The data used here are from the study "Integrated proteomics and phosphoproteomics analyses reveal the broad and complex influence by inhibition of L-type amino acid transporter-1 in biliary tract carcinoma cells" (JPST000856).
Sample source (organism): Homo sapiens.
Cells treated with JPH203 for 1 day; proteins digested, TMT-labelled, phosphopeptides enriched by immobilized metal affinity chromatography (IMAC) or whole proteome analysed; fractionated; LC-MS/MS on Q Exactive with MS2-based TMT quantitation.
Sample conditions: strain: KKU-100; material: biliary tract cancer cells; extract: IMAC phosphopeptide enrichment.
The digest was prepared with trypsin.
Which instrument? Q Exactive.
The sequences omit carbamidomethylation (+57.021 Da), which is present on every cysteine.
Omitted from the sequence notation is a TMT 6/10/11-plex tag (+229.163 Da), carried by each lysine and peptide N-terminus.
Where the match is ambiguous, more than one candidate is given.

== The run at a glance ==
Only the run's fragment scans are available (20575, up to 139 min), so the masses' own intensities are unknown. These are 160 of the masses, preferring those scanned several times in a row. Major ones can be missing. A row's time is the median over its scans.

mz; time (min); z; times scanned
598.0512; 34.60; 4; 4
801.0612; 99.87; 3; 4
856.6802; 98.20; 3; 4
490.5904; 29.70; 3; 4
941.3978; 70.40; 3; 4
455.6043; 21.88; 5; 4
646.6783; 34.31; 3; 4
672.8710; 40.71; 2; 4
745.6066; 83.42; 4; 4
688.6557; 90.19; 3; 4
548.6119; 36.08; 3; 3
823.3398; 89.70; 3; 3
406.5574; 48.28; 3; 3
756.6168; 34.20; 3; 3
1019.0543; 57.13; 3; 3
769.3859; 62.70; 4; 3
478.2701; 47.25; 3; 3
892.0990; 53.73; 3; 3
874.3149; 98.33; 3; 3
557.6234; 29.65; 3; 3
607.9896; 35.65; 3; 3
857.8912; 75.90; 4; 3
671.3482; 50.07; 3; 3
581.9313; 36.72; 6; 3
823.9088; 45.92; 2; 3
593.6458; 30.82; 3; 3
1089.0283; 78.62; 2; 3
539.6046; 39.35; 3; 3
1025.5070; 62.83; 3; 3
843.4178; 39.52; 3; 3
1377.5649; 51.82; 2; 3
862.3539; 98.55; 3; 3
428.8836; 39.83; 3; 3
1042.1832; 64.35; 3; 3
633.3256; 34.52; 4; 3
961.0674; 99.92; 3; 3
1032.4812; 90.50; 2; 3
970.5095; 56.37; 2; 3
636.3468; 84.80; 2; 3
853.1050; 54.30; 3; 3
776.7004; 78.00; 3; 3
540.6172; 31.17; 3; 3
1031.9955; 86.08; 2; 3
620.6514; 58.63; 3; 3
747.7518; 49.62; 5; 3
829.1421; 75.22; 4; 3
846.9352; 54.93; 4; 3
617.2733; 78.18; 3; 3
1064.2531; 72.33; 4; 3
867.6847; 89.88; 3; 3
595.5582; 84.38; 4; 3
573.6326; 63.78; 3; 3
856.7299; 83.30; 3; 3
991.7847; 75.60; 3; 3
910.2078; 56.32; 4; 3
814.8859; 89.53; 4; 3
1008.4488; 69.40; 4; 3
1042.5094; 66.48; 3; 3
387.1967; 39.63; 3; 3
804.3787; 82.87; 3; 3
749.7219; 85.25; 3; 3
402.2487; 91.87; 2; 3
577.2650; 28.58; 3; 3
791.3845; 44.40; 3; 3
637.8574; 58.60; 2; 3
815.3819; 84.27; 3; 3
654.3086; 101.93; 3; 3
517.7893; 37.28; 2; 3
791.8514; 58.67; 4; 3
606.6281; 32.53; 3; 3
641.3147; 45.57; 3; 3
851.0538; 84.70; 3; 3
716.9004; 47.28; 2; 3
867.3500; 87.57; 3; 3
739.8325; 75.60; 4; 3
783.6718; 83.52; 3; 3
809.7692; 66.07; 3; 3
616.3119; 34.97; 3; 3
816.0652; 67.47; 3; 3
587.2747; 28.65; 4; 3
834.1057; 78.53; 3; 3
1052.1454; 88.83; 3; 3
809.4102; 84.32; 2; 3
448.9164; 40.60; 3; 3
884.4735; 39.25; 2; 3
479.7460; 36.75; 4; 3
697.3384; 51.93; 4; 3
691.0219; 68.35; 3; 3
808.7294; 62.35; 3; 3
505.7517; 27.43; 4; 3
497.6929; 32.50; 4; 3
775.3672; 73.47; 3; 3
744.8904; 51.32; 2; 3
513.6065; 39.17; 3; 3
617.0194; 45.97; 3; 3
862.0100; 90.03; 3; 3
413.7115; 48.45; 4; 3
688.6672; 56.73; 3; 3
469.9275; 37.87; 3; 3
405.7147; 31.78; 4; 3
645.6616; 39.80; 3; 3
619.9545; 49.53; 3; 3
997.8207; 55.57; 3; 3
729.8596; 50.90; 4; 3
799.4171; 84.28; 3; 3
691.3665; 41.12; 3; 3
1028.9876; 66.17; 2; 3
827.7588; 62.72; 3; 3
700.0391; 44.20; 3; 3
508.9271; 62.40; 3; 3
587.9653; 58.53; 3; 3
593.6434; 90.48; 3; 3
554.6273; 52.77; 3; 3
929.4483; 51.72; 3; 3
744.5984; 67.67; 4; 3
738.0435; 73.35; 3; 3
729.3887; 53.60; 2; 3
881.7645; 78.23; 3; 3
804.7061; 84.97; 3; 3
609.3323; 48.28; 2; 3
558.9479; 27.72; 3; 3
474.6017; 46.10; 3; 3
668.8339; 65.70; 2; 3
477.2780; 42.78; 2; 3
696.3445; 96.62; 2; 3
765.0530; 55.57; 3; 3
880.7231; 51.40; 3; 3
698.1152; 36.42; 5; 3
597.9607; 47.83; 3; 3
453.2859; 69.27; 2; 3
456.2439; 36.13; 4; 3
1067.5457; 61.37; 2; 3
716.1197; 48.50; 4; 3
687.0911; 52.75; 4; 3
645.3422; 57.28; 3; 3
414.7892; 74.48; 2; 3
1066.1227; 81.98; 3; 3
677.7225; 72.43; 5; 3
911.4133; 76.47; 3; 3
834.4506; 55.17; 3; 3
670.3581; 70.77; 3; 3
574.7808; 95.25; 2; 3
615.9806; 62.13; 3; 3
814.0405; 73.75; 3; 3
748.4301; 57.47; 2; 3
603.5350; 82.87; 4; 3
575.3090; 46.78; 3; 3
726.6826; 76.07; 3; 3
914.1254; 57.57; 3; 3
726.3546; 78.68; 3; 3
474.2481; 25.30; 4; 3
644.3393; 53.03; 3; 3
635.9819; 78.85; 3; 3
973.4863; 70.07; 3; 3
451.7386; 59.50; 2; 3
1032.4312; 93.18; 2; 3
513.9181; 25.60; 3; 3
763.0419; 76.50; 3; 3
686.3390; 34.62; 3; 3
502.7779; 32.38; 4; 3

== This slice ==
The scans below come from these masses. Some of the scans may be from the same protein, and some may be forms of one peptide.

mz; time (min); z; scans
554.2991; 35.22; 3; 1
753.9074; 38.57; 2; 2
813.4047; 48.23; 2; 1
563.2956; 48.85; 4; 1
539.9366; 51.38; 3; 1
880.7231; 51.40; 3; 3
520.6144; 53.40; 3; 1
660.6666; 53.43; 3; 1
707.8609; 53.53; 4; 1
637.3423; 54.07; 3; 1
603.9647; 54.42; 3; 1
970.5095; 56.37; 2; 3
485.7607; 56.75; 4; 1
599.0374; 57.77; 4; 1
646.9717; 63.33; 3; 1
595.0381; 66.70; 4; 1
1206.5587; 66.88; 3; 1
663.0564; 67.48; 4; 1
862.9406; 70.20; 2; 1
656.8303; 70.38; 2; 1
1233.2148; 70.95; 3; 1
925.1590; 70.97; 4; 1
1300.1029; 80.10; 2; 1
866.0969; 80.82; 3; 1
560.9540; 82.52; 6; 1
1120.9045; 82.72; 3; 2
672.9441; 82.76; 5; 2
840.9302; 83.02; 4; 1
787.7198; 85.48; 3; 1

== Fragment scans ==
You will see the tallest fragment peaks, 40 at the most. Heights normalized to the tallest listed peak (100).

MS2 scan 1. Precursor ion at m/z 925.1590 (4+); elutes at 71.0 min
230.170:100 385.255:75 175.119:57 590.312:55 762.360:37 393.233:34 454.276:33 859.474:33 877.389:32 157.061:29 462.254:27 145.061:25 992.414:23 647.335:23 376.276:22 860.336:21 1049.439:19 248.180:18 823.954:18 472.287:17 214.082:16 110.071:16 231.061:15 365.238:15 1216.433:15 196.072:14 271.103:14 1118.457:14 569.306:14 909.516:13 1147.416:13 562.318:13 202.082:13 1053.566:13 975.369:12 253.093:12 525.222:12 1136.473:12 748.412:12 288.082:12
Match: YS[+79.9663]QGDDDGSSSSGGSSVAGSQSTLFKDS[+79.9663]PLR (confidence 70%); alternatively YS[+79.9663]QGDDDGSSSSGGSSVAGS[+79.9663]QSTLFKDSPLR (confidence 10%); alternatively YS[+79.9663]QGDDDGSSSSGGSSVAGSQS[+79.9663]TLFKDSPLR (confidence 10%); alternatively YS[+79.9663]QGDDDGSSSSGGSSVAGSQST[+79.9663]LFKDSPLR (confidence 5%)
Explained peaks, assuming the first: int. GS 145.061, y1 175.119, int. SGG 202.082, intact tag 230.170, int. DD 231.061, int. GDD 288.082, a1 365.238, y3 385.255, b1 393.233, y4-H3PO4 454.276, b2-H3PO4 462.254, y5-H3PO4 569.306, b3-H3PO4 590.312, b4-H3PO4 647.335, b5-H3PO4 762.360, y13-H3PO4++ 823.954, y14-H3PO4++ 859.474, b5 860.336, b6-H3PO4 877.389, b6 975.369, b7-H3PO4 992.414, b8-H3PO4 1049.439, b9-H3PO4 1136.473, b8 1147.416, b9-H2O 1216.433

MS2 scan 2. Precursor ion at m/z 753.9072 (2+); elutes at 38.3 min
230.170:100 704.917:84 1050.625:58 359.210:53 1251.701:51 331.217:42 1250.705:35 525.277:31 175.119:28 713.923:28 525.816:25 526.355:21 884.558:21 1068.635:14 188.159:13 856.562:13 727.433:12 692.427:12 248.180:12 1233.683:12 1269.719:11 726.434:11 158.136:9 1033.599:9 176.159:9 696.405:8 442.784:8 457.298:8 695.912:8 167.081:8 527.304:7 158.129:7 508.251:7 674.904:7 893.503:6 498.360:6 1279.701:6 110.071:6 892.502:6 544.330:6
Match: EPAKPSPS[+79.9663]R (confidence 98%)
Explained peaks: y1 175.119, intact tag 230.170, a1 331.217, b1 359.210, b4++ 442.784, y5-H3PO4 525.277, b6-H2O++ 525.816, int. PAK 526.355, b3 527.304, parent-H3PO4++ 704.917, a4 856.562, b4 884.558, b6-H2O 1050.625, b6 1068.635

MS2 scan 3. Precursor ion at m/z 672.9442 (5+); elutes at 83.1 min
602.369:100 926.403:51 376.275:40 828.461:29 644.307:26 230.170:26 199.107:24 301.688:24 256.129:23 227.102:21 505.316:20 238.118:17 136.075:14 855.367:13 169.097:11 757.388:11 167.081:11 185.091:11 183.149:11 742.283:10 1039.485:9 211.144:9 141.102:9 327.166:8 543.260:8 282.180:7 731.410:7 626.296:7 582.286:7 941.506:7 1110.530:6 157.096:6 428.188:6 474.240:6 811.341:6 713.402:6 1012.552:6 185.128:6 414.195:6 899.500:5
Match: EDS[+79.9663]TLALAVGSESPLATPASPSAAPEPEK (confidence 75%); alternatively EDST[+79.9663]LALAVGSESPLATPASPSAAPEPEK (confidence 10%)
Explained peaks, assuming the first: int. PA-CO 141.102, int. VG 157.096, int. SP-H2O 167.081, int. PA 169.097, int. PL-CO 183.149, int. SP 185.091, int. LA 185.128, int. TP 199.107, int. PL 211.144, int. PE 227.102, intact tag 230.170, int. PAS-H2O 238.118, int. PAS 256.129, int. PLA 282.180, y3++ 301.688, int. PSAA 327.166, y1 376.275, b2 474.240, y2 505.316, b3-H3PO4 543.260, y3 602.369, b4-H3PO4 644.307, y4-H2O 713.402, y4 731.410, b4 742.283, b5-H3PO4 757.388, y5 828.461, b5 855.367, y6 899.500, b6 926.403, b7-H3PO4 941.506, b8-H3PO4 1012.552, b7 1039.485, b8 1110.530

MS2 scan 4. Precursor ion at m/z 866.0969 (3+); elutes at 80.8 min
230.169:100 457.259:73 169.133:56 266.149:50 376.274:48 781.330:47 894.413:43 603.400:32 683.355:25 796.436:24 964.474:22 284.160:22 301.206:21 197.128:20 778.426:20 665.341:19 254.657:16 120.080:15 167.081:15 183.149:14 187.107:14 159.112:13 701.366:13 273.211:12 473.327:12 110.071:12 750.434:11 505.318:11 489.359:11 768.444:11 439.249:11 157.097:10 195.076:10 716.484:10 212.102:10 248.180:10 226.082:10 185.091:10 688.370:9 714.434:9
Match: ASS[+79.9663]PELPVSVENIKQETDD (confidence 80%); alternatively AS[+79.9663]SPELPVSVENIKQETDD (confidence 10%)
Explained peaks, assuming the first: intact tag 230.169, int. PVS-H2O 266.149, a1 273.211, int. PVS 284.160, b1 301.206, b3-H3PO4 457.259, b5-H3PO4 683.355, y10-H2O++ 701.366, int. ENIK 714.434, b5 781.330, b6-H3PO4 796.436, b6 894.413, y6 964.474

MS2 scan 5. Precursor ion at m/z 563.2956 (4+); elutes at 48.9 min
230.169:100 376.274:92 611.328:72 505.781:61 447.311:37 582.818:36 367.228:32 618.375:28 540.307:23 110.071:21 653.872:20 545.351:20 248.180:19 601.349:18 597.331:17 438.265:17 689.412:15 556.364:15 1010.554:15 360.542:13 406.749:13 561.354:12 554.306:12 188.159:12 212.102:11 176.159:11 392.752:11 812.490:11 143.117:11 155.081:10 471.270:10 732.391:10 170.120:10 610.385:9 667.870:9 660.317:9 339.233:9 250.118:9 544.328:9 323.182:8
Match: RAAVGQES[+79.9663]PGGLEAGNAK (confidence 99%)
Explained peaks: int. PG 155.081, int. PGG 212.102, intact tag 230.169, y1 376.274, b6++ 406.749, y2 447.311, b7++ 471.270, b8-H3PO4++ 505.781, y3-NH3 544.328, b9-H3PO4++ 554.306, y3 561.354, b10-H3PO4++ 582.818, y4-NH3 601.349, b4-NH3 610.385, b11-H3PO4++ 611.328, y4 618.375, b11++ 660.317, b12-H3PO4++ 667.870, y5 689.412, b13-H3PO4++ 732.391, b6 812.490, b8-H3PO4 1010.554

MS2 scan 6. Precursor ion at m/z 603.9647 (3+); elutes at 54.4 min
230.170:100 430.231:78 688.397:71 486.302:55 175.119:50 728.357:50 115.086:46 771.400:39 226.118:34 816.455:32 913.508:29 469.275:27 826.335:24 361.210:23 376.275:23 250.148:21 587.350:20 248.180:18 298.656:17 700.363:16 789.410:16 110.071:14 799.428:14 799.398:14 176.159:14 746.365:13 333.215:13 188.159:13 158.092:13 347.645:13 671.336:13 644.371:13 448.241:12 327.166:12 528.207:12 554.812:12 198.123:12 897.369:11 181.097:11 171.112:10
Match: MS[+79.9663]PSGGAPQTTPTLR (confidence 85%); alternatively MSPS[+79.9663]GGAPQTTPTLR (confidence 10%)
Explained peaks, assuming the first: y1-NH3 158.092, y1 175.119, int. PQ-CO 198.123, int. PQ 226.118, intact tag 230.170, int. PQT 327.166, a1 333.215, b1 361.210, b2-H3PO4 430.231, y4-NH3 469.275, y4 486.302, b2 528.207, y5 587.350, b5-H3PO4 671.336, y6 688.397, b6-H3PO4 728.357, b7-H3PO4 799.398, y7-NH3 799.428, y7 816.455, b6 826.335, b7 897.369, y8 913.508

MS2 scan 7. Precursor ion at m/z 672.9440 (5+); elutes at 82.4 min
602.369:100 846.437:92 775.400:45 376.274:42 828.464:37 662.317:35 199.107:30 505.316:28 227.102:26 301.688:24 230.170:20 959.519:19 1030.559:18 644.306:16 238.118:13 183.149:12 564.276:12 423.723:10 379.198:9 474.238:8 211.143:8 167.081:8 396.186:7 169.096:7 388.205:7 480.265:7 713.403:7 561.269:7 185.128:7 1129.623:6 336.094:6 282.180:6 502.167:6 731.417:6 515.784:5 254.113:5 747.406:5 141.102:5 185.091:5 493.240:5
Match: EDSTLALAVGSES[+79.9663]PLATPASPSAAPEPEK (confidence 30%); alternatively EDSTLALAVGSESPLATPAS[+79.9663]PSAAPEPEK (confidence 25%); alternatively EDSTLALAVGSESPLAT[+79.9663]PASPSAAPEPEK (confidence 20%); alternatively EDSTLALAVGS[+79.9663]ESPLATPASPSAAPEPEK (confidence 10%)
Explained peaks, assuming the first: int. PA-CO 141.102, int. SP-H2O 167.081, int. PA 169.096, int. PL-CO 183.149, int. SP 185.091, int. LA 185.128, int. TP 199.107, int. PL 211.143, int. PE 227.102, intact tag 230.170, int. PLA 282.180, y3++ 301.688, y1 376.274, b2 474.238, y2 505.316, b3 561.269, y3 602.369, b4-H2O 644.306, b4 662.317, y4-H2O 713.403, y4 731.417, a5 747.406, b5 775.400, y5 828.464, b6 846.437, b7 959.519, b8 1030.559, b9 1129.623

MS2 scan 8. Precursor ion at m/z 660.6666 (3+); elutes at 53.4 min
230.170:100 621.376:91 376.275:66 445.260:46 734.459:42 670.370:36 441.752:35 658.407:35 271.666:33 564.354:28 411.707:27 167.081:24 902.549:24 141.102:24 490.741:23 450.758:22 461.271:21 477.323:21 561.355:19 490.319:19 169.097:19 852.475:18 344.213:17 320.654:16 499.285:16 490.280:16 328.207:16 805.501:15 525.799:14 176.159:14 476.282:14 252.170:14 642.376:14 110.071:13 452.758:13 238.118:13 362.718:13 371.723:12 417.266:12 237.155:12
Match: SRS[+79.9663]LSAS[+79.9663]PALGSTK (confidence 70%); alternatively SRS[+79.9663]LS[+79.9663]ASPALGSTK (confidence 10%); alternatively S[+79.9663]RSLSAS[+79.9663]PALGSTK (confidence 10%)
Explained peaks, assuming the first: int. PA-CO 141.102, int. PA 169.097, intact tag 230.170, b2++ 237.155, b3-H3PO4++ 271.666, b3++ 320.654, b4-H3PO4++ 328.207, b5-H3PO4++ 371.723, y1 376.275, b5-H2O++ 411.707, y2 477.323, b7-H3PO4++ 490.741, y3 564.354, y4 621.376, y5 734.459, y6 805.501, y7 902.549

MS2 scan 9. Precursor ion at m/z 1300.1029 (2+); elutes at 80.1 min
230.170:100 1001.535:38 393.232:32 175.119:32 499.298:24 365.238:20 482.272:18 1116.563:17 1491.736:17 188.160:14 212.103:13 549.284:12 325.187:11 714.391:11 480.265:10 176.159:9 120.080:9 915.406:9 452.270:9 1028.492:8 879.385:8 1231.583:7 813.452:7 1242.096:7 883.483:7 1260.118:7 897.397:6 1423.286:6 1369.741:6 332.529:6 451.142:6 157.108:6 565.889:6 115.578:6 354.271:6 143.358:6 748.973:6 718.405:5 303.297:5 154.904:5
Match: YSS[+79.9663]CSTIFLDDSTVSQPNLR (confidence 65%); alternatively YSSCS[+79.9663]TIFLDDSTVSQPNLR (confidence 20%); alternatively YSSCST[+79.9663]IFLDDSTVSQPNLR (confidence 15%)
Explained peaks, assuming the first: immonium F 120.080, y1-H2O 157.108, y1 175.119, int. PN 212.103, intact tag 230.170, int. PNL 325.187, a1 365.238, b1 393.232, a2 452.270, b2 480.265, y4-NH3 482.272, y4 499.298, b3-H3PO4 549.284, y6 714.391, y7 813.452, b6-H3PO4 897.397, y9 1001.535, y10 1116.563, y11 1231.583, y13 1491.736

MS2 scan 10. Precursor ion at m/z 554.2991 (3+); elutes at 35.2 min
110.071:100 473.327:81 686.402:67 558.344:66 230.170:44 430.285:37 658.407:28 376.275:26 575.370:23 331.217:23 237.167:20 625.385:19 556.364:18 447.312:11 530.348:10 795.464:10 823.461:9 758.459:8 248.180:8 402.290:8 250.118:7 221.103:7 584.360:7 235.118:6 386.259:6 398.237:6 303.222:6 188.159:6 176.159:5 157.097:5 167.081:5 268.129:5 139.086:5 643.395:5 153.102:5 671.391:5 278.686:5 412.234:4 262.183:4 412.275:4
Match: TVQQHPST[+79.9663]PK (confidence 98%)
Explained peaks: immonium H 110.071, intact tag 230.170, int. HP 235.118, y2++ 237.167, y3-H3PO4++ 278.686, a1 303.222, b1 331.217, y1 376.275, a2 402.290, b5++ 412.234, b2-H2O 412.275, b2 430.285, y2 473.327, a3 530.348, y3-H3PO4 556.364, b3 558.344, y4-H3PO4 643.395, a4 658.407, b4 686.402, a5 795.464, b5 823.461

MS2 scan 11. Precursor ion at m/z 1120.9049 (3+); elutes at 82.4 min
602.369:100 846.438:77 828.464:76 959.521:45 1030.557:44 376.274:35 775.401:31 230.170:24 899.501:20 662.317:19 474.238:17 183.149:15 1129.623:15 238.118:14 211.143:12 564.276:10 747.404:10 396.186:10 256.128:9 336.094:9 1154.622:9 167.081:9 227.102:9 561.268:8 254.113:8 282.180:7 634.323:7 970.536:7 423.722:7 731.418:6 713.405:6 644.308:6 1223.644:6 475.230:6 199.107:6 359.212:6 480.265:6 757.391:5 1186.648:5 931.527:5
Match: EDSTLALAVGSESPLATPAS[+79.9663]PSAAPEPEK (confidence 60%); alternatively EDSTLALAVGSES[+79.9663]PLATPASPSAAPEPEK (confidence 20%); alternatively EDSTLALAVGSESPLAT[+79.9663]PASPSAAPEPEK (confidence 10%); alternatively EDSTLALAVGS[+79.9663]ESPLATPASPSAAPEPEK (confidence 5%)
Explained peaks, assuming the first: int. PL-CO 183.149, int. TP 199.107, int. PL 211.143, int. PE 227.102, intact tag 230.170, int. PSA-H2O 238.118, int. PSA 256.128, int. PLA 282.180, int. PAS[+79.9663] 336.094, b1 359.212, y1 376.274, b2 474.238, b3 561.268, y3 602.369, a4 634.323, b4-H2O 644.308, b4 662.317, y4-H2O 713.405, y4 731.418, a5 747.404, b5-H2O 757.391, b5 775.401, y5 828.464, b6 846.438, y6 899.501, a7 931.527, b7 959.521, y7 970.536, b8 1030.557, b9 1129.623, y9 1154.622, b10 1186.648, y10-H3PO4 1223.644

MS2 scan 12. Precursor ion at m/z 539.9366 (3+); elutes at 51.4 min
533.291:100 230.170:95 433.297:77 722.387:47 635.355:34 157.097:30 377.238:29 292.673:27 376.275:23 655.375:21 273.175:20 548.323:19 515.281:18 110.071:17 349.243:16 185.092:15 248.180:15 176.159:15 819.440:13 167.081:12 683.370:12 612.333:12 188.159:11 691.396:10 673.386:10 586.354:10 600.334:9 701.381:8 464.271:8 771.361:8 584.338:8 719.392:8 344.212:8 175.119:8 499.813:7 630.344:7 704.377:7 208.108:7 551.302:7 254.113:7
Match: FSS[+79.9663]PAPSSDGK (confidence 90%); alternatively FSSPAPS[+79.9663]SDGK (confidence 10%)
Explained peaks, assuming the first: int. PS-CO 157.097, int. PS-H2O 167.081, int. PS 185.092, intact tag 230.170, a1 349.243, y1 376.275, b1 377.238, y2 433.297, b2 464.271, b3-H3PO4 533.291, y3 548.323, b4-H3PO4 630.344, y4 635.355, b5-H3PO4 701.381, y5-H2O 704.377, y5 722.387, y6 819.440

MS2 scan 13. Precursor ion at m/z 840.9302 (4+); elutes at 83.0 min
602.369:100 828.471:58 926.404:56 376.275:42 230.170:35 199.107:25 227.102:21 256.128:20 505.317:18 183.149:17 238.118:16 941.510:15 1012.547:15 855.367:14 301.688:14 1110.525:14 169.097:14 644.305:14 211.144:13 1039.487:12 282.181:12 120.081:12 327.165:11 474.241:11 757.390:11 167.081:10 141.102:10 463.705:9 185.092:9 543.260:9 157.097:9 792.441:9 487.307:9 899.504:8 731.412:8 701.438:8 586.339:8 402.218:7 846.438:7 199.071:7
Match: EDS[+79.9663]TLALAVGSESPLATPASPSAAPEPEK (confidence 70%); alternatively EDST[+79.9663]LALAVGSESPLATPASPSAAPEPEK (confidence 20%)
Explained peaks, assuming the first: int. PA-CO 141.102, int. VG 157.097, int. SP-H2O 167.081, int. PA 169.097, int. PL-CO 183.149, int. SP 185.092, int. TP 199.107, int. PL 211.144, int. PE 227.102, intact tag 230.170, int. PAS-H2O 238.118, int. PAS 256.128, int. PLA 282.181, y3++ 301.688, int. PSAA 327.165, y1 376.275, b2 474.241, y2-H2O 487.307, y2 505.317, b3-H3PO4 543.260, y3 602.369, b4-H3PO4 644.305, y4 731.412, b5-H3PO4 757.390, y5 828.471, b5 855.367, y6 899.504, b6 926.404, b7-H3PO4 941.510, b8-H3PO4 1012.547, b7 1039.487, b8 1110.525

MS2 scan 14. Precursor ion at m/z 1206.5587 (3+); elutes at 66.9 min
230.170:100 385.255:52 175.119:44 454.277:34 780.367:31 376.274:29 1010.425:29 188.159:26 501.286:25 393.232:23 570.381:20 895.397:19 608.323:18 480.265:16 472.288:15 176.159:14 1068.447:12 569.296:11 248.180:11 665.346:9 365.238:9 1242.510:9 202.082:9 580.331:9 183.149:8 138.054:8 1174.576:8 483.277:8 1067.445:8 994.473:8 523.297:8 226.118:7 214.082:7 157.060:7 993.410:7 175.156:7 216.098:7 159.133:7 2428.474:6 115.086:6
Match: YSQGDDDGSSSSGGSSVAGSQSTLFKDS[+79.9663]PLR (confidence 35%); alternatively YSQGDDDGSSSSGGSSVAGSQS[+79.9663]TLFKDSPLR (confidence 10%); alternatively YSQGDDDGSSSSGGSSVAGS[+79.9663]QSTLFKDSPLR (confidence 5%); alternatively YSQGDDDGSS[+79.9663]SSGGSSVAGSQSTLFKDSPLR (confidence 5%)
Explained peaks, assuming the first: y1 175.119, int. SGG 202.082, int. SQ 216.098, intact tag 230.170, a1 365.238, y3 385.255, b1 393.232, y4-H3PO4 454.277, b2 480.265, a3 580.331, b3 608.323, b4 665.346, b5 780.367, b6 895.397, b7 1010.425, b8 1067.445

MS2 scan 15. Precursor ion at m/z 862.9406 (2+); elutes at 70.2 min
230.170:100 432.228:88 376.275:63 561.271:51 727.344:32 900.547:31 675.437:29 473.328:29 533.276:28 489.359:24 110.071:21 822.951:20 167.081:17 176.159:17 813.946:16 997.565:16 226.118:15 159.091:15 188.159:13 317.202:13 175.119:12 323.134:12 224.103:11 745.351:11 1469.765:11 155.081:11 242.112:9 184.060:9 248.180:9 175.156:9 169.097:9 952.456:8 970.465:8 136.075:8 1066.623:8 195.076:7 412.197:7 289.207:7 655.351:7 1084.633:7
Match: SDEPS[+79.9663]PQWLK (confidence 99%)
Explained peaks: immonium W 159.091, int. PQ 226.118, intact tag 230.170, a1 289.207, b1 317.202, y1 376.275, int. PQW 412.197, b2 432.228, y2 489.359, a3 533.276, b3 561.271, y3 675.437, b5-H3PO4 727.344, parent-H3PO4++ 813.946, y5 900.547, b7-H3PO4 952.456, y7-H3PO4 1066.623

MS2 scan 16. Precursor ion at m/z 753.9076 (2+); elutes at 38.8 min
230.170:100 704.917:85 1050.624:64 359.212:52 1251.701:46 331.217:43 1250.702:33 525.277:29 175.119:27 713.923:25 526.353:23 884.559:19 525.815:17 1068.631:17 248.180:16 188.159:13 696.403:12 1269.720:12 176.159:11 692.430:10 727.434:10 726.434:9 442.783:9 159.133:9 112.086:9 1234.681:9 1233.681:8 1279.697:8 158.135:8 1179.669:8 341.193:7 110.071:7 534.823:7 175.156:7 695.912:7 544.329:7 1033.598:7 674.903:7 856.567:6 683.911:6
Same precursor as scan 2. Shared peaks include that scan's b1, b4, b4++ and y1.
Match: EPAKPSPS[+79.9663]R (confidence 95%)
Explained peaks: immonium R-NH3 112.086, y1 175.119, intact tag 230.170, a1 331.217, y3-H3PO4 341.193, b1 359.212, b4++ 442.783, y5-H3PO4 525.277, b6-H2O++ 525.815, int. PAK 526.353, b6++ 534.823, parent-H3PO4++ 704.917, a4 856.567, b4 884.559, b6-H2O 1050.624

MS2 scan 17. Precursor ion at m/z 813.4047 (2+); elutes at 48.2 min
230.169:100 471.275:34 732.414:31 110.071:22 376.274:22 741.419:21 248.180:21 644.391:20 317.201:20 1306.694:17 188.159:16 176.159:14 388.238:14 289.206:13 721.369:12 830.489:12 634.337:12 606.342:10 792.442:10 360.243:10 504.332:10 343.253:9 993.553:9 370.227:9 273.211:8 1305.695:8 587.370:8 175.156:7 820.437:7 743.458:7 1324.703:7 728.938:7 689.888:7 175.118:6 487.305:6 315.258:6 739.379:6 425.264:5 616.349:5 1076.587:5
Match: SAT[+79.9663]YSVGM[+15.9949]QK (confidence 80%); alternatively SATYS[+79.9663]VGM[+15.9949]QK (confidence 20%)
Explained peaks, assuming the first: intact tag 230.169, a1 289.206, b1 317.201, a2 360.243, b2-H2O 370.227, y1 376.274, b2 388.238, b3-H3PO4 471.275, y2-NH3 487.305, y2 504.332, y3-CH4SO 587.370, b4-H3PO4 634.337, y4-CH4SO 644.391, b5-H3PO4 721.369, y5-CH4SO 743.458, b6-H3PO4 820.437, y6-CH4SO 830.489, y7-CH4SO 993.553

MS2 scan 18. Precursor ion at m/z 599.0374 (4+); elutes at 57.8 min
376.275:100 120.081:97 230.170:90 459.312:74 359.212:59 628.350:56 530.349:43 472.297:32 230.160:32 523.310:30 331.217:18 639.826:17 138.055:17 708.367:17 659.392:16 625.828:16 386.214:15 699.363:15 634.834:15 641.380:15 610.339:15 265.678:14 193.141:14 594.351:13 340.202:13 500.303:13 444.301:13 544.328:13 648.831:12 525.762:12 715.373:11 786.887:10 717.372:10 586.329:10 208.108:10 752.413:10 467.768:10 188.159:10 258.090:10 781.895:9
Match: EISS[+79.9663]PARPCSFEEAM[+15.9949]K (confidence 75%); alternatively EIS[+79.9663]SPARPCSFEEAM[+15.9949]K (confidence 20%)
Explained peaks, assuming the first: immonium F 120.081, intact tag 230.170, int. PC 258.090, a1 331.217, b1 359.212, y1 376.275, a2 444.301, y2-CH4SO 459.312, b2 472.297, y2 523.310, b7++ 525.762, y3-CH4SO 530.349, y3 594.351, b4-H3PO4 628.350, b10-H3PO4++ 648.831, y4-CH4SO 659.392, b12-H3PO4++ 786.887

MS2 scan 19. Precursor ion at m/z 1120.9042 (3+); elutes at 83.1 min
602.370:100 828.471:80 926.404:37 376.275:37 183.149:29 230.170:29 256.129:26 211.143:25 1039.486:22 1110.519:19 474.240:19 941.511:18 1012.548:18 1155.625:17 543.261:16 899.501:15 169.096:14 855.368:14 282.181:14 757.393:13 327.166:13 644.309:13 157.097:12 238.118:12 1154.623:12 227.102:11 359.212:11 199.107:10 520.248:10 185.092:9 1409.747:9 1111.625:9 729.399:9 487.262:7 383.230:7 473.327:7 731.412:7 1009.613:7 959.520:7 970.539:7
Match: EDS[+79.9663]TLALAVGSESPLATPASPSAAPEPEK (confidence 75%); alternatively EDST[+79.9663]LALAVGSESPLATPASPSAAPEPEK (confidence 25%)
Explained peaks, assuming the first: int. VG 157.097, int. PA 169.096, int. PL-CO 183.149, int. SP 185.092, int. TP 199.107, int. PL 211.143, int. PE 227.102, intact tag 230.170, int. PAS-H2O 238.118, int. PAS 256.129, int. PLA 282.181, int. PSAA 327.166, b1 359.212, y1 376.275, int. PLAT 383.230, b2 474.240, b3-H3PO4 543.261, y3 602.370, b4-H3PO4 644.309, y4 731.412, b5-H3PO4 757.393, y5 828.471, b5 855.368, y6 899.501, b6 926.404, b7-H3PO4 941.511, y7 970.539, b8-H3PO4 1012.548, b7 1039.486, b8 1110.519, b9-H3PO4 1111.625, y9 1154.623, y9 isotope 1155.625, y12 1409.747

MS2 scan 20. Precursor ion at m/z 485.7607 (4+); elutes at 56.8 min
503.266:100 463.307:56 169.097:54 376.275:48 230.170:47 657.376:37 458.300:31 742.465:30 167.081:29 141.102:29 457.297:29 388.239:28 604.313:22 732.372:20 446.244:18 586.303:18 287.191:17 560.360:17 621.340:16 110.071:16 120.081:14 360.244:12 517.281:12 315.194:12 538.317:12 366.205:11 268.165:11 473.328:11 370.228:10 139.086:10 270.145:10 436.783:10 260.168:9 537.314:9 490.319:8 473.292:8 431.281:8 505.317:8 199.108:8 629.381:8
Match: GTDTQTPAVLS[+79.9663]PSK (confidence 99%)
Explained peaks: int. PA-CO 141.102, int. PA 169.097, int. TP 199.108, intact tag 230.170, int. PAV 268.165, int. TPA 270.145, b1 287.191, y4-H3PO4++ 315.194, a2 360.244, b2-H2O 370.228, y1 376.275, b2 388.239, y2 463.307, b3 503.266, y8-H3PO4++ 505.317, y3 560.360, b4-H2O 586.303, b4 604.313, y4-H3PO4 629.381, b5 732.372, y5-H3PO4 742.465

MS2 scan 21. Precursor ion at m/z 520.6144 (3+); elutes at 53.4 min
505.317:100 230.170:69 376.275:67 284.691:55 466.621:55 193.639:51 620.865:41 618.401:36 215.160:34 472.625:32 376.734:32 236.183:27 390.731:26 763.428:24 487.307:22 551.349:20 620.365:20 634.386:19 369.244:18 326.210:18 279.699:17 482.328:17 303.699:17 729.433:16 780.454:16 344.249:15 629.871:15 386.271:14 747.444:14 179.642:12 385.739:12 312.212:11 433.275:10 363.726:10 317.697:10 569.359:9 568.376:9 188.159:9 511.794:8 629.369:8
Match: RLS[+79.9663]M[+15.9949]EIEK (confidence 99%)
Explained peaks: b1++ 193.639, intact tag 230.170, b3-H3PO4++ 284.691, y1 376.275, b1 386.271, b2-NH3 482.328, y2-H2O 487.307, y2 505.317, b3-H3PO4 568.376, y3 618.401, y4-H2O 729.433, y4 747.444

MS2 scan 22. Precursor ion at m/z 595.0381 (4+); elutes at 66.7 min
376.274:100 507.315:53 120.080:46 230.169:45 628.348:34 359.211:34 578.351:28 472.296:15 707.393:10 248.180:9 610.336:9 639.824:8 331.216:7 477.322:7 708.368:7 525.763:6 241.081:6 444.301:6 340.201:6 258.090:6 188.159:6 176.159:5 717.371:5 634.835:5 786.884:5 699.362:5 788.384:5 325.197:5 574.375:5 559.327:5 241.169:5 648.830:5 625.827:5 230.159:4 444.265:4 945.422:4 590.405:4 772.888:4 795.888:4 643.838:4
Match: EISS[+79.9663]PARPCSFEEAMK (confidence 95%)
Explained peaks: immonium F 120.080, intact tag 230.169, int. PC 258.090, int. PAR 325.197, a1 331.216, b1 359.211, y1 376.274, a2 444.301, b2 472.296, y2 507.315, b7++ 525.763, b3 559.327, y3 578.351, b4-H3PO4 628.348, b10-H3PO4++ 648.830, y4 707.393, b12-H3PO4++ 786.884

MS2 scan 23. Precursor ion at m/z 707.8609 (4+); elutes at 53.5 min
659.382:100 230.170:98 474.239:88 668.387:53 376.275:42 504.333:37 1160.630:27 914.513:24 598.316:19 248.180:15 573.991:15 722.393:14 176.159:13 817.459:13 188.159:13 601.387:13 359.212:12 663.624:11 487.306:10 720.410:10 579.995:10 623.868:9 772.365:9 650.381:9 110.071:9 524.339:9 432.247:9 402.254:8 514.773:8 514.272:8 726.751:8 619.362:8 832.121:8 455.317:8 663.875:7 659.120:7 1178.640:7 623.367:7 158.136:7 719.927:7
Match: EDPGSGVRVS[+79.9663]PKS[+79.9663]PPTDQK (confidence 98%)
Explained peaks: intact tag 230.170, b1 359.212, y1 376.275, b2 474.239, y2-NH3 487.306, y2 504.333, b8++ 514.272, b8++ isotope 514.773, b10-H3PO4++ 598.316, y3 619.362, y4 720.410, b6 772.365, y5 817.459, y6 914.513

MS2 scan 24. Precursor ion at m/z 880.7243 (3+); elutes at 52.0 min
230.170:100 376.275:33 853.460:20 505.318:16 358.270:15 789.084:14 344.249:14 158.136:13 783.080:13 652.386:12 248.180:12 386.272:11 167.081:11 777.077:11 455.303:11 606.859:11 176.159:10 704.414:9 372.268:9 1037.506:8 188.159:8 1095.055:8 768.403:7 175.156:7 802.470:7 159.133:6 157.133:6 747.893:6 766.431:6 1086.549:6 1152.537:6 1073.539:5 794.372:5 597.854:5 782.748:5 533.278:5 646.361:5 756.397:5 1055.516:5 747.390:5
Match: RKPS[+79.9663]TS[+79.9663]DDS[+79.9663]DSNFEK (confidence 50%); alternatively RKPS[+79.9663]T[+79.9663]SDDS[+79.9663]DSNFEK (confidence 25%); alternatively RKPS[+79.9663]T[+79.9663]S[+79.9663]DDSDSNFEK (confidence 20%)
Explained peaks, assuming the first: intact tag 230.170, b2++ 372.268, y1 376.275, b1 386.272, b4-H3PO4++ 455.303, y2 505.318, y3 652.386, y4 766.431, y5 853.460, y7-H3PO4 1037.506, y8-H3PO4 1152.537

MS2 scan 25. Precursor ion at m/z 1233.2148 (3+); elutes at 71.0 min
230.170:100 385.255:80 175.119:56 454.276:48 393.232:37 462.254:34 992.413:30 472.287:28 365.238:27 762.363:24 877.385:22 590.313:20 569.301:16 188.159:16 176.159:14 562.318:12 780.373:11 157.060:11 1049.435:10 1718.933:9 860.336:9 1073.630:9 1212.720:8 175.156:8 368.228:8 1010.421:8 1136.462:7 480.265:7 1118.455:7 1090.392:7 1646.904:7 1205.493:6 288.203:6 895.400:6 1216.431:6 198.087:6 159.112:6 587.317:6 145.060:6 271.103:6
Match: YS[+79.9663]QGDDDGSSSSGGSSVAGSQSTLFKDS[+79.9663]PLR (confidence 45%); alternatively YS[+79.9663]QGDDDGSSSSGGSSVAGSQS[+79.9663]TLFKDSPLR (confidence 10%); alternatively YS[+79.9663]QGDDDGSSSSGGSSVAGS[+79.9663]QSTLFKDSPLR (confidence 10%); alternatively YS[+79.9663]QGDDDGSSSSGGSSVAGSQST[+79.9663]LFKDSPLR (confidence 10%)
Explained peaks, assuming the first: int. GS 145.060, y1 175.119, intact tag 230.170, y2 288.203, a1 365.238, y3-NH3 368.228, y3 385.255, b1 393.232, y4-H3PO4 454.276, b2-H3PO4 462.254, y5-H3PO4 569.301, b3-H3PO4 590.313, b5-H3PO4 762.363, b5 860.336, b6-H3PO4 877.385, b7-H3PO4 992.413, b8-H3PO4 1049.435, y7-H3PO4 1073.630, b7 1090.392, b9-H3PO4 1136.462, b9-H2O 1216.431, y13-H3PO4 1646.904

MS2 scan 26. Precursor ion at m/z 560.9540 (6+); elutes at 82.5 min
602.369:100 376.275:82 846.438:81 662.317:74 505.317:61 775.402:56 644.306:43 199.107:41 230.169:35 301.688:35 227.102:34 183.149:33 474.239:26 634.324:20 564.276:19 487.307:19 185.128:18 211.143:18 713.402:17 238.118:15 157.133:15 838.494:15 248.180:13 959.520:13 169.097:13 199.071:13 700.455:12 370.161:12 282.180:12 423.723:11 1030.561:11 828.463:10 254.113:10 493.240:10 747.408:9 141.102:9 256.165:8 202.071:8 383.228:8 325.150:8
Match: EDSTLALAVGSES[+79.9663]PLATPASPSAAPEPEK (confidence 30%); alternatively EDSTLALAVGSESPLATPAS[+79.9663]PSAAPEPEK (confidence 20%); alternatively EDSTLALAVGSESPLAT[+79.9663]PASPSAAPEPEK (confidence 20%); alternatively EDSTLALAVGS[+79.9663]ESPLATPASPSAAPEPEK (confidence 10%)
Explained peaks, assuming the first: int. PA-CO 141.102, int. LA-CO 157.133, int. PA 169.097, int. PL-CO 183.149, int. LA 185.128, int. TP 199.107, int. PL 211.143, int. PE 227.102, intact tag 230.169, int. ALA 256.165, int. PLA 282.180, y3++ 301.688, y1 376.275, int. PLAT 383.228, b2 474.239, y2-H2O 487.307, y2 505.317, y3 602.369, a4 634.324, b4-H2O 644.306, b4 662.317, y4-H2O 713.402, a5 747.408, b5 775.402, y5 828.463, b6 846.438, b7 959.520, b8 1030.561

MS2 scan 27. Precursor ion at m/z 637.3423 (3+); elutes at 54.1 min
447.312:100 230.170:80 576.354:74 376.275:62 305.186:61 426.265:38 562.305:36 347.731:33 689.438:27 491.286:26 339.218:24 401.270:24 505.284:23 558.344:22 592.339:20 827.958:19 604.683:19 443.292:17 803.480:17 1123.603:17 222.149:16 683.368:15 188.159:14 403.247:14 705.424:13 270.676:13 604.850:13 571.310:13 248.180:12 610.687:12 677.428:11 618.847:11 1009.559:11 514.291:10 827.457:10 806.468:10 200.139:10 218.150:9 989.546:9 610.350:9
Match: GRPS[+79.9663]LTGENLEAK (confidence 75%); alternatively GRPSLT[+79.9663]GENLEAK (confidence 20%)
Explained peaks, assuming the first: b2++ 222.149, intact tag 230.170, b3++ 270.676, b4-H3PO4++ 305.186, y1 376.275, b2-NH3 426.265, b2 443.292, y2 447.312, b8-H3PO4++ 505.284, y3-H2O 558.344, b9-H3PO4++ 562.305, y3 576.354, parent-H3PO4+++ 604.683, b10-H3PO4++ 618.847, b11-H3PO4++ 683.368, y4 689.438, y5 803.480, y7 989.546, b8-H3PO4 1009.559, b9-H3PO4 1123.603

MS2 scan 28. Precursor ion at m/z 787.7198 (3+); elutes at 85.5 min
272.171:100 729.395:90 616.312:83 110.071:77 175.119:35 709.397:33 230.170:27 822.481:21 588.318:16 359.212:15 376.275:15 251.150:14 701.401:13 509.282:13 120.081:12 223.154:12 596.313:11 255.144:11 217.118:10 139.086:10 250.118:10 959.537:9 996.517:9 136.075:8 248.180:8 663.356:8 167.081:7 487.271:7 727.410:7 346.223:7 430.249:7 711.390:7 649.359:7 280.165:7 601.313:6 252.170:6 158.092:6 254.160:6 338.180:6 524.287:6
Match: EAGELPTS[+79.9663]PLHLLSPGT[+79.9663]PR (confidence 55%); alternatively EAGELPTS[+79.9663]PLHLLS[+79.9663]PGTPR (confidence 20%); alternatively EAGELPT[+79.9663]SPLHLLSPGT[+79.9663]PR (confidence 15%); alternatively EAGELPT[+79.9663]SPLHLLS[+79.9663]PGTPR (confidence 5%)
Explained peaks, assuming the first: immonium H 110.071, y1-NH3 158.092, y1 175.119, int. LH-CO 223.154, intact tag 230.170, int. LH 251.150, y2-H2O 254.160, y2-NH3 255.144, y2 272.171, b1 359.212, b2 430.249, b3 487.271, y5-H3PO4 509.282, a4 588.318, y6-H3PO4 596.313, b4 616.312, a5 701.401, y7-H3PO4 709.397, b5-H2O 711.390, b5 729.395, y8-H3PO4 822.481, y9-H3PO4 959.537, b8-H3PO4 996.517

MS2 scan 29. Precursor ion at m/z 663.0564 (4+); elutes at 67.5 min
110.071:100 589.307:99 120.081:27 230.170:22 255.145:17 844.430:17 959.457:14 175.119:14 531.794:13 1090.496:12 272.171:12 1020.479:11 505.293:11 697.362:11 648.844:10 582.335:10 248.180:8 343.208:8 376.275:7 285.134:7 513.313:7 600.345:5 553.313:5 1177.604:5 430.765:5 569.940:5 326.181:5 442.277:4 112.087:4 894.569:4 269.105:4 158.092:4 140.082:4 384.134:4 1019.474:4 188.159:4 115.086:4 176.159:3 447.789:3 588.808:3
Match: SKGESDDFHMDFDS[+79.9663]AVAPR (confidence 99%)
Explained peaks: immonium H 110.071, immonium R-NH3 112.087, immonium F 120.081, y1-NH3 158.092, y1 175.119, intact tag 230.170, y2-NH3 255.145, int. HM 269.105, y2 272.171, int. FH 285.134, y3-NH3 326.181, y3 343.208, int. HMD 384.134, b4++ 430.765, y4 442.277, y5 513.313, b6++ 531.794, b11+++ 569.940, y6-H3PO4 582.335, b7++ 589.307, y7-H3PO4 697.362, y8-H3PO4 844.430, y9-H3PO4 959.457, y10-H3PO4 1090.496, b7 1177.604

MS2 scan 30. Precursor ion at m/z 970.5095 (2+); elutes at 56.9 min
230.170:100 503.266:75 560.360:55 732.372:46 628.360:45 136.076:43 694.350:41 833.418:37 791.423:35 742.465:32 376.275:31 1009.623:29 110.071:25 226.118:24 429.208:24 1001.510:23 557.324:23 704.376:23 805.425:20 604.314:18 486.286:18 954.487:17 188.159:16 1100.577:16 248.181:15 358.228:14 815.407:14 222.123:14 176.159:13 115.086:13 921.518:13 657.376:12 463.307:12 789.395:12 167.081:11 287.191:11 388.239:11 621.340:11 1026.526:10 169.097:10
Same neutral mass as scan 20, in a different charge state and at about the same time. Recurring here: that scan's b1, b2, b3, b4, b5, y1, y2 and y3.
Match: GTDTQTPAVLS[+79.9663]PSK (confidence 99%)
Explained peaks: int. PA 169.097, intact tag 230.170, b1 287.191, y1 376.275, b2 388.239, y2 463.307, b3 503.266, y3 560.360, b4 604.314, a5 704.376, b5 732.372, y5-H3PO4 742.465, a6 805.425, b6-H2O 815.407, b6 833.418, parent-H3PO4++ 921.518, b8 1001.510, y8-H3PO4 1009.623, b9 1100.577

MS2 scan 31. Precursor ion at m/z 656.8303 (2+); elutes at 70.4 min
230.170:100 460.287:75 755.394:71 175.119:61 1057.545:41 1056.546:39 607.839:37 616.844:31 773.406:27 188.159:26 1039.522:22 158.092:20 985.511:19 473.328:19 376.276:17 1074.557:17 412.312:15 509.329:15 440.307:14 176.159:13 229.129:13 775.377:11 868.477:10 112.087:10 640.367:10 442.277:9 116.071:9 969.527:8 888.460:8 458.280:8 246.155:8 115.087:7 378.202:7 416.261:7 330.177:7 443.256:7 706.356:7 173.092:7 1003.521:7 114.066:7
Match: PLS[+79.9663]MDLTAR (confidence 99%)
Explained peaks: immonium R-NH3 112.087, y1-NH3 158.092, int. TA 173.092, y1 175.119, y2-NH3 229.129, intact tag 230.170, y2 246.155, y3-NH3 330.177, a2 412.312, b2 440.307, y4-H2O 442.277, y4-NH3 443.256, y4 460.287, b3-H3PO4 509.329, parent-H3PO4++ 607.839, b4-H3PO4 640.367, y6 706.356, b5-H3PO4 755.394, y7-H3PO4 775.377, b6-H3PO4 868.477, y8-H3PO4 888.460, b7-H3PO4 969.527

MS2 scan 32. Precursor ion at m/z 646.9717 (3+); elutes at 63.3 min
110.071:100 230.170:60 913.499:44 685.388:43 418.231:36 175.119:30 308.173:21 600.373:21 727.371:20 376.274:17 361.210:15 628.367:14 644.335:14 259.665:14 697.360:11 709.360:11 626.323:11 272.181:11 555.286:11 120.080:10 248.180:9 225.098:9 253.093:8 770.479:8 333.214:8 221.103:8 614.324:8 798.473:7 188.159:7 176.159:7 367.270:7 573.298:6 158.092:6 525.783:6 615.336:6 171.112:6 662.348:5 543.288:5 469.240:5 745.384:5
Match: MGPLGLDHM[+15.9949]ASS[+79.9663]IER (confidence 55%); alternatively MGPLGLDHM[+15.9949]AS[+79.9663]SIER (confidence 40%)
Explained peaks, assuming the first: immonium H 110.071, y1-NH3 158.092, int. LG 171.112, y1 175.119, int. DH-CO 225.098, intact tag 230.170, int. DH 253.093, a1 333.214, b1 361.210, b2 418.231, b8++ 525.783, y5-H3PO4 573.298, a4 600.373, b4 628.367, y6-H3PO4 644.335, b5 685.388, a6 770.479, b6 798.473, b7 913.499

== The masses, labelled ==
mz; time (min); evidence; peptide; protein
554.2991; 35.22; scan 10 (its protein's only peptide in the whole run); TVQQHPST[+79.9663]PK; NFAT5 (rests on one peptide)
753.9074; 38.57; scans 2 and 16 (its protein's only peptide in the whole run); EPAKPSPS[+79.9663]R; RALBP1 (rests on one peptide)
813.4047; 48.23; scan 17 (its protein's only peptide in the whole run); SAT[+79.9663]YSVGM[+15.9949]QK (site uncertain); RHPN2 (or a close relative) (rests on one peptide)
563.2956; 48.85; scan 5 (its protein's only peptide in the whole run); RAAVGQES[+79.9663]PGGLEAGNAK; PDS5A (rests on one peptide)
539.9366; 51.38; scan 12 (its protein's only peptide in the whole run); FSS[+79.9663]PAPSSDGK (site uncertain); PHF12 (rests on one peptide)
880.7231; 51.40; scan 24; RKPS[+79.9663]TS[+79.9663]DDS[+79.9663]DSNFEK (site uncertain); TOP2A
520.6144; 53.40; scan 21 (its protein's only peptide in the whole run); RLS[+79.9663]M[+15.9949]EIEK; NF2 (rests on one peptide)
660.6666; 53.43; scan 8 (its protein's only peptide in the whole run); SRS[+79.9663]LSAS[+79.9663]PALGSTK (site uncertain); NADK (rests on one peptide)
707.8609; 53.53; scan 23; EDPGSGVRVS[+79.9663]PKS[+79.9663]PPTDQK; KIAA1671
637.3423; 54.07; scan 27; GRPS[+79.9663]LTGENLEAK (site uncertain); KIAA1671
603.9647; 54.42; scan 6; MS[+79.9663]PSGGAPQTTPTLR (site uncertain); KIAA1671
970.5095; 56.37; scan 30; GTDTQTPAVLS[+79.9663]PSK; NOP2
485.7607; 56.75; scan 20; GTDTQTPAVLS[+79.9663]PSK; NOP2
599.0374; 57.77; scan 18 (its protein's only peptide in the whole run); EISS[+79.9663]PARPCSFEEAM[+15.9949]K (site uncertain); NFAT5 (rests on one peptide)
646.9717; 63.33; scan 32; MGPLGLDHM[+15.9949]ASS[+79.9663]IER (site uncertain); HNRNPM
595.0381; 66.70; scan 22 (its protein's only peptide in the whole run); EISS[+79.9663]PARPCSFEEAMK; NFAT5 (rests on one peptide)
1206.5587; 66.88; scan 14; YSQGDDDGSSSSGGSSVAGSQSTLFKDS[+79.9663]PLR (only a guess); SUN2, if the peptide is right
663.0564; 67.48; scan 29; SKGESDDFHMDFDS[+79.9663]AVAPR; TOP2A
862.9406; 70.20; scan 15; SDEPS[+79.9663]PQWLK; KIAA1671
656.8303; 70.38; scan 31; PLS[+79.9663]MDLTAR; KIAA1671
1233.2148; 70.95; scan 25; YS[+79.9663]QGDDDGSSSSGGSSVAGSQSTLFKDS[+79.9663]PLR (only a guess); SUN2, if the peptide is right
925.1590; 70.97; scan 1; YS[+79.9663]QGDDDGSSSSGGSSVAGSQSTLFKDS[+79.9663]PLR (site uncertain); SUN2
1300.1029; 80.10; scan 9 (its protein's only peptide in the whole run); YSS[+79.9663]CSTIFLDDSTVSQPNLR (site uncertain); CCNYL1 (rests on one peptide)
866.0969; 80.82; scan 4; ASS[+79.9663]PELPVSVENIKQETDD (site uncertain); L3MBTL2
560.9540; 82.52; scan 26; EDSTLALAVGSES[+79.9663]PLATPASPSAAPEPEK (site uncertain); KIAA1671
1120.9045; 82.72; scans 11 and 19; EDS[+79.9663]TLALAVGSESPLATPASPSAAPEPEK (site uncertain); KIAA1671
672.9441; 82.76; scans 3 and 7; EDS[+79.9663]TLALAVGSESPLATPASPSAAPEPEK (site uncertain); KIAA1671
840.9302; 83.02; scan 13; EDS[+79.9663]TLALAVGSESPLATPASPSAAPEPEK (site uncertain); KIAA1671
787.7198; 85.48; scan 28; EAGELPTS[+79.9663]PLHLLSPGT[+79.9663]PR (site uncertain); L3MBTL2

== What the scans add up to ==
- Scans 3, 6, 7, 11, 13, 15, 19, 23, 26, 27 and 31: 6 peptides of Uncharacterized protein KIAA1671 (KIAA1671, Q9BY89). These scans cover residues 282-290, 446-474, 1153-1167, 1354-1372, 1438-1450 and 1782-1791 of its 1806 residues.
- Scans 4 and 28: 2 peptides of Lethal(3)malignant brain tumor-like protein 2 (L3MBTL2, Q969R5). These scans cover residues 60-78 and 687-705 of its 705 residues.
- Scans 10, 18 and 22: 2 peptides of Nuclear factor of activated T-cells 5 (NFAT5, O94916). These scans cover residues 128-137 and 558-573 of its 1531 residues.
- Scans 24 and 29: 2 peptides of DNA topoisomerase 2-alpha (TOP2A, P11388). These scans cover residues 1466-1480 and 1491-1509 of its 1531 residues.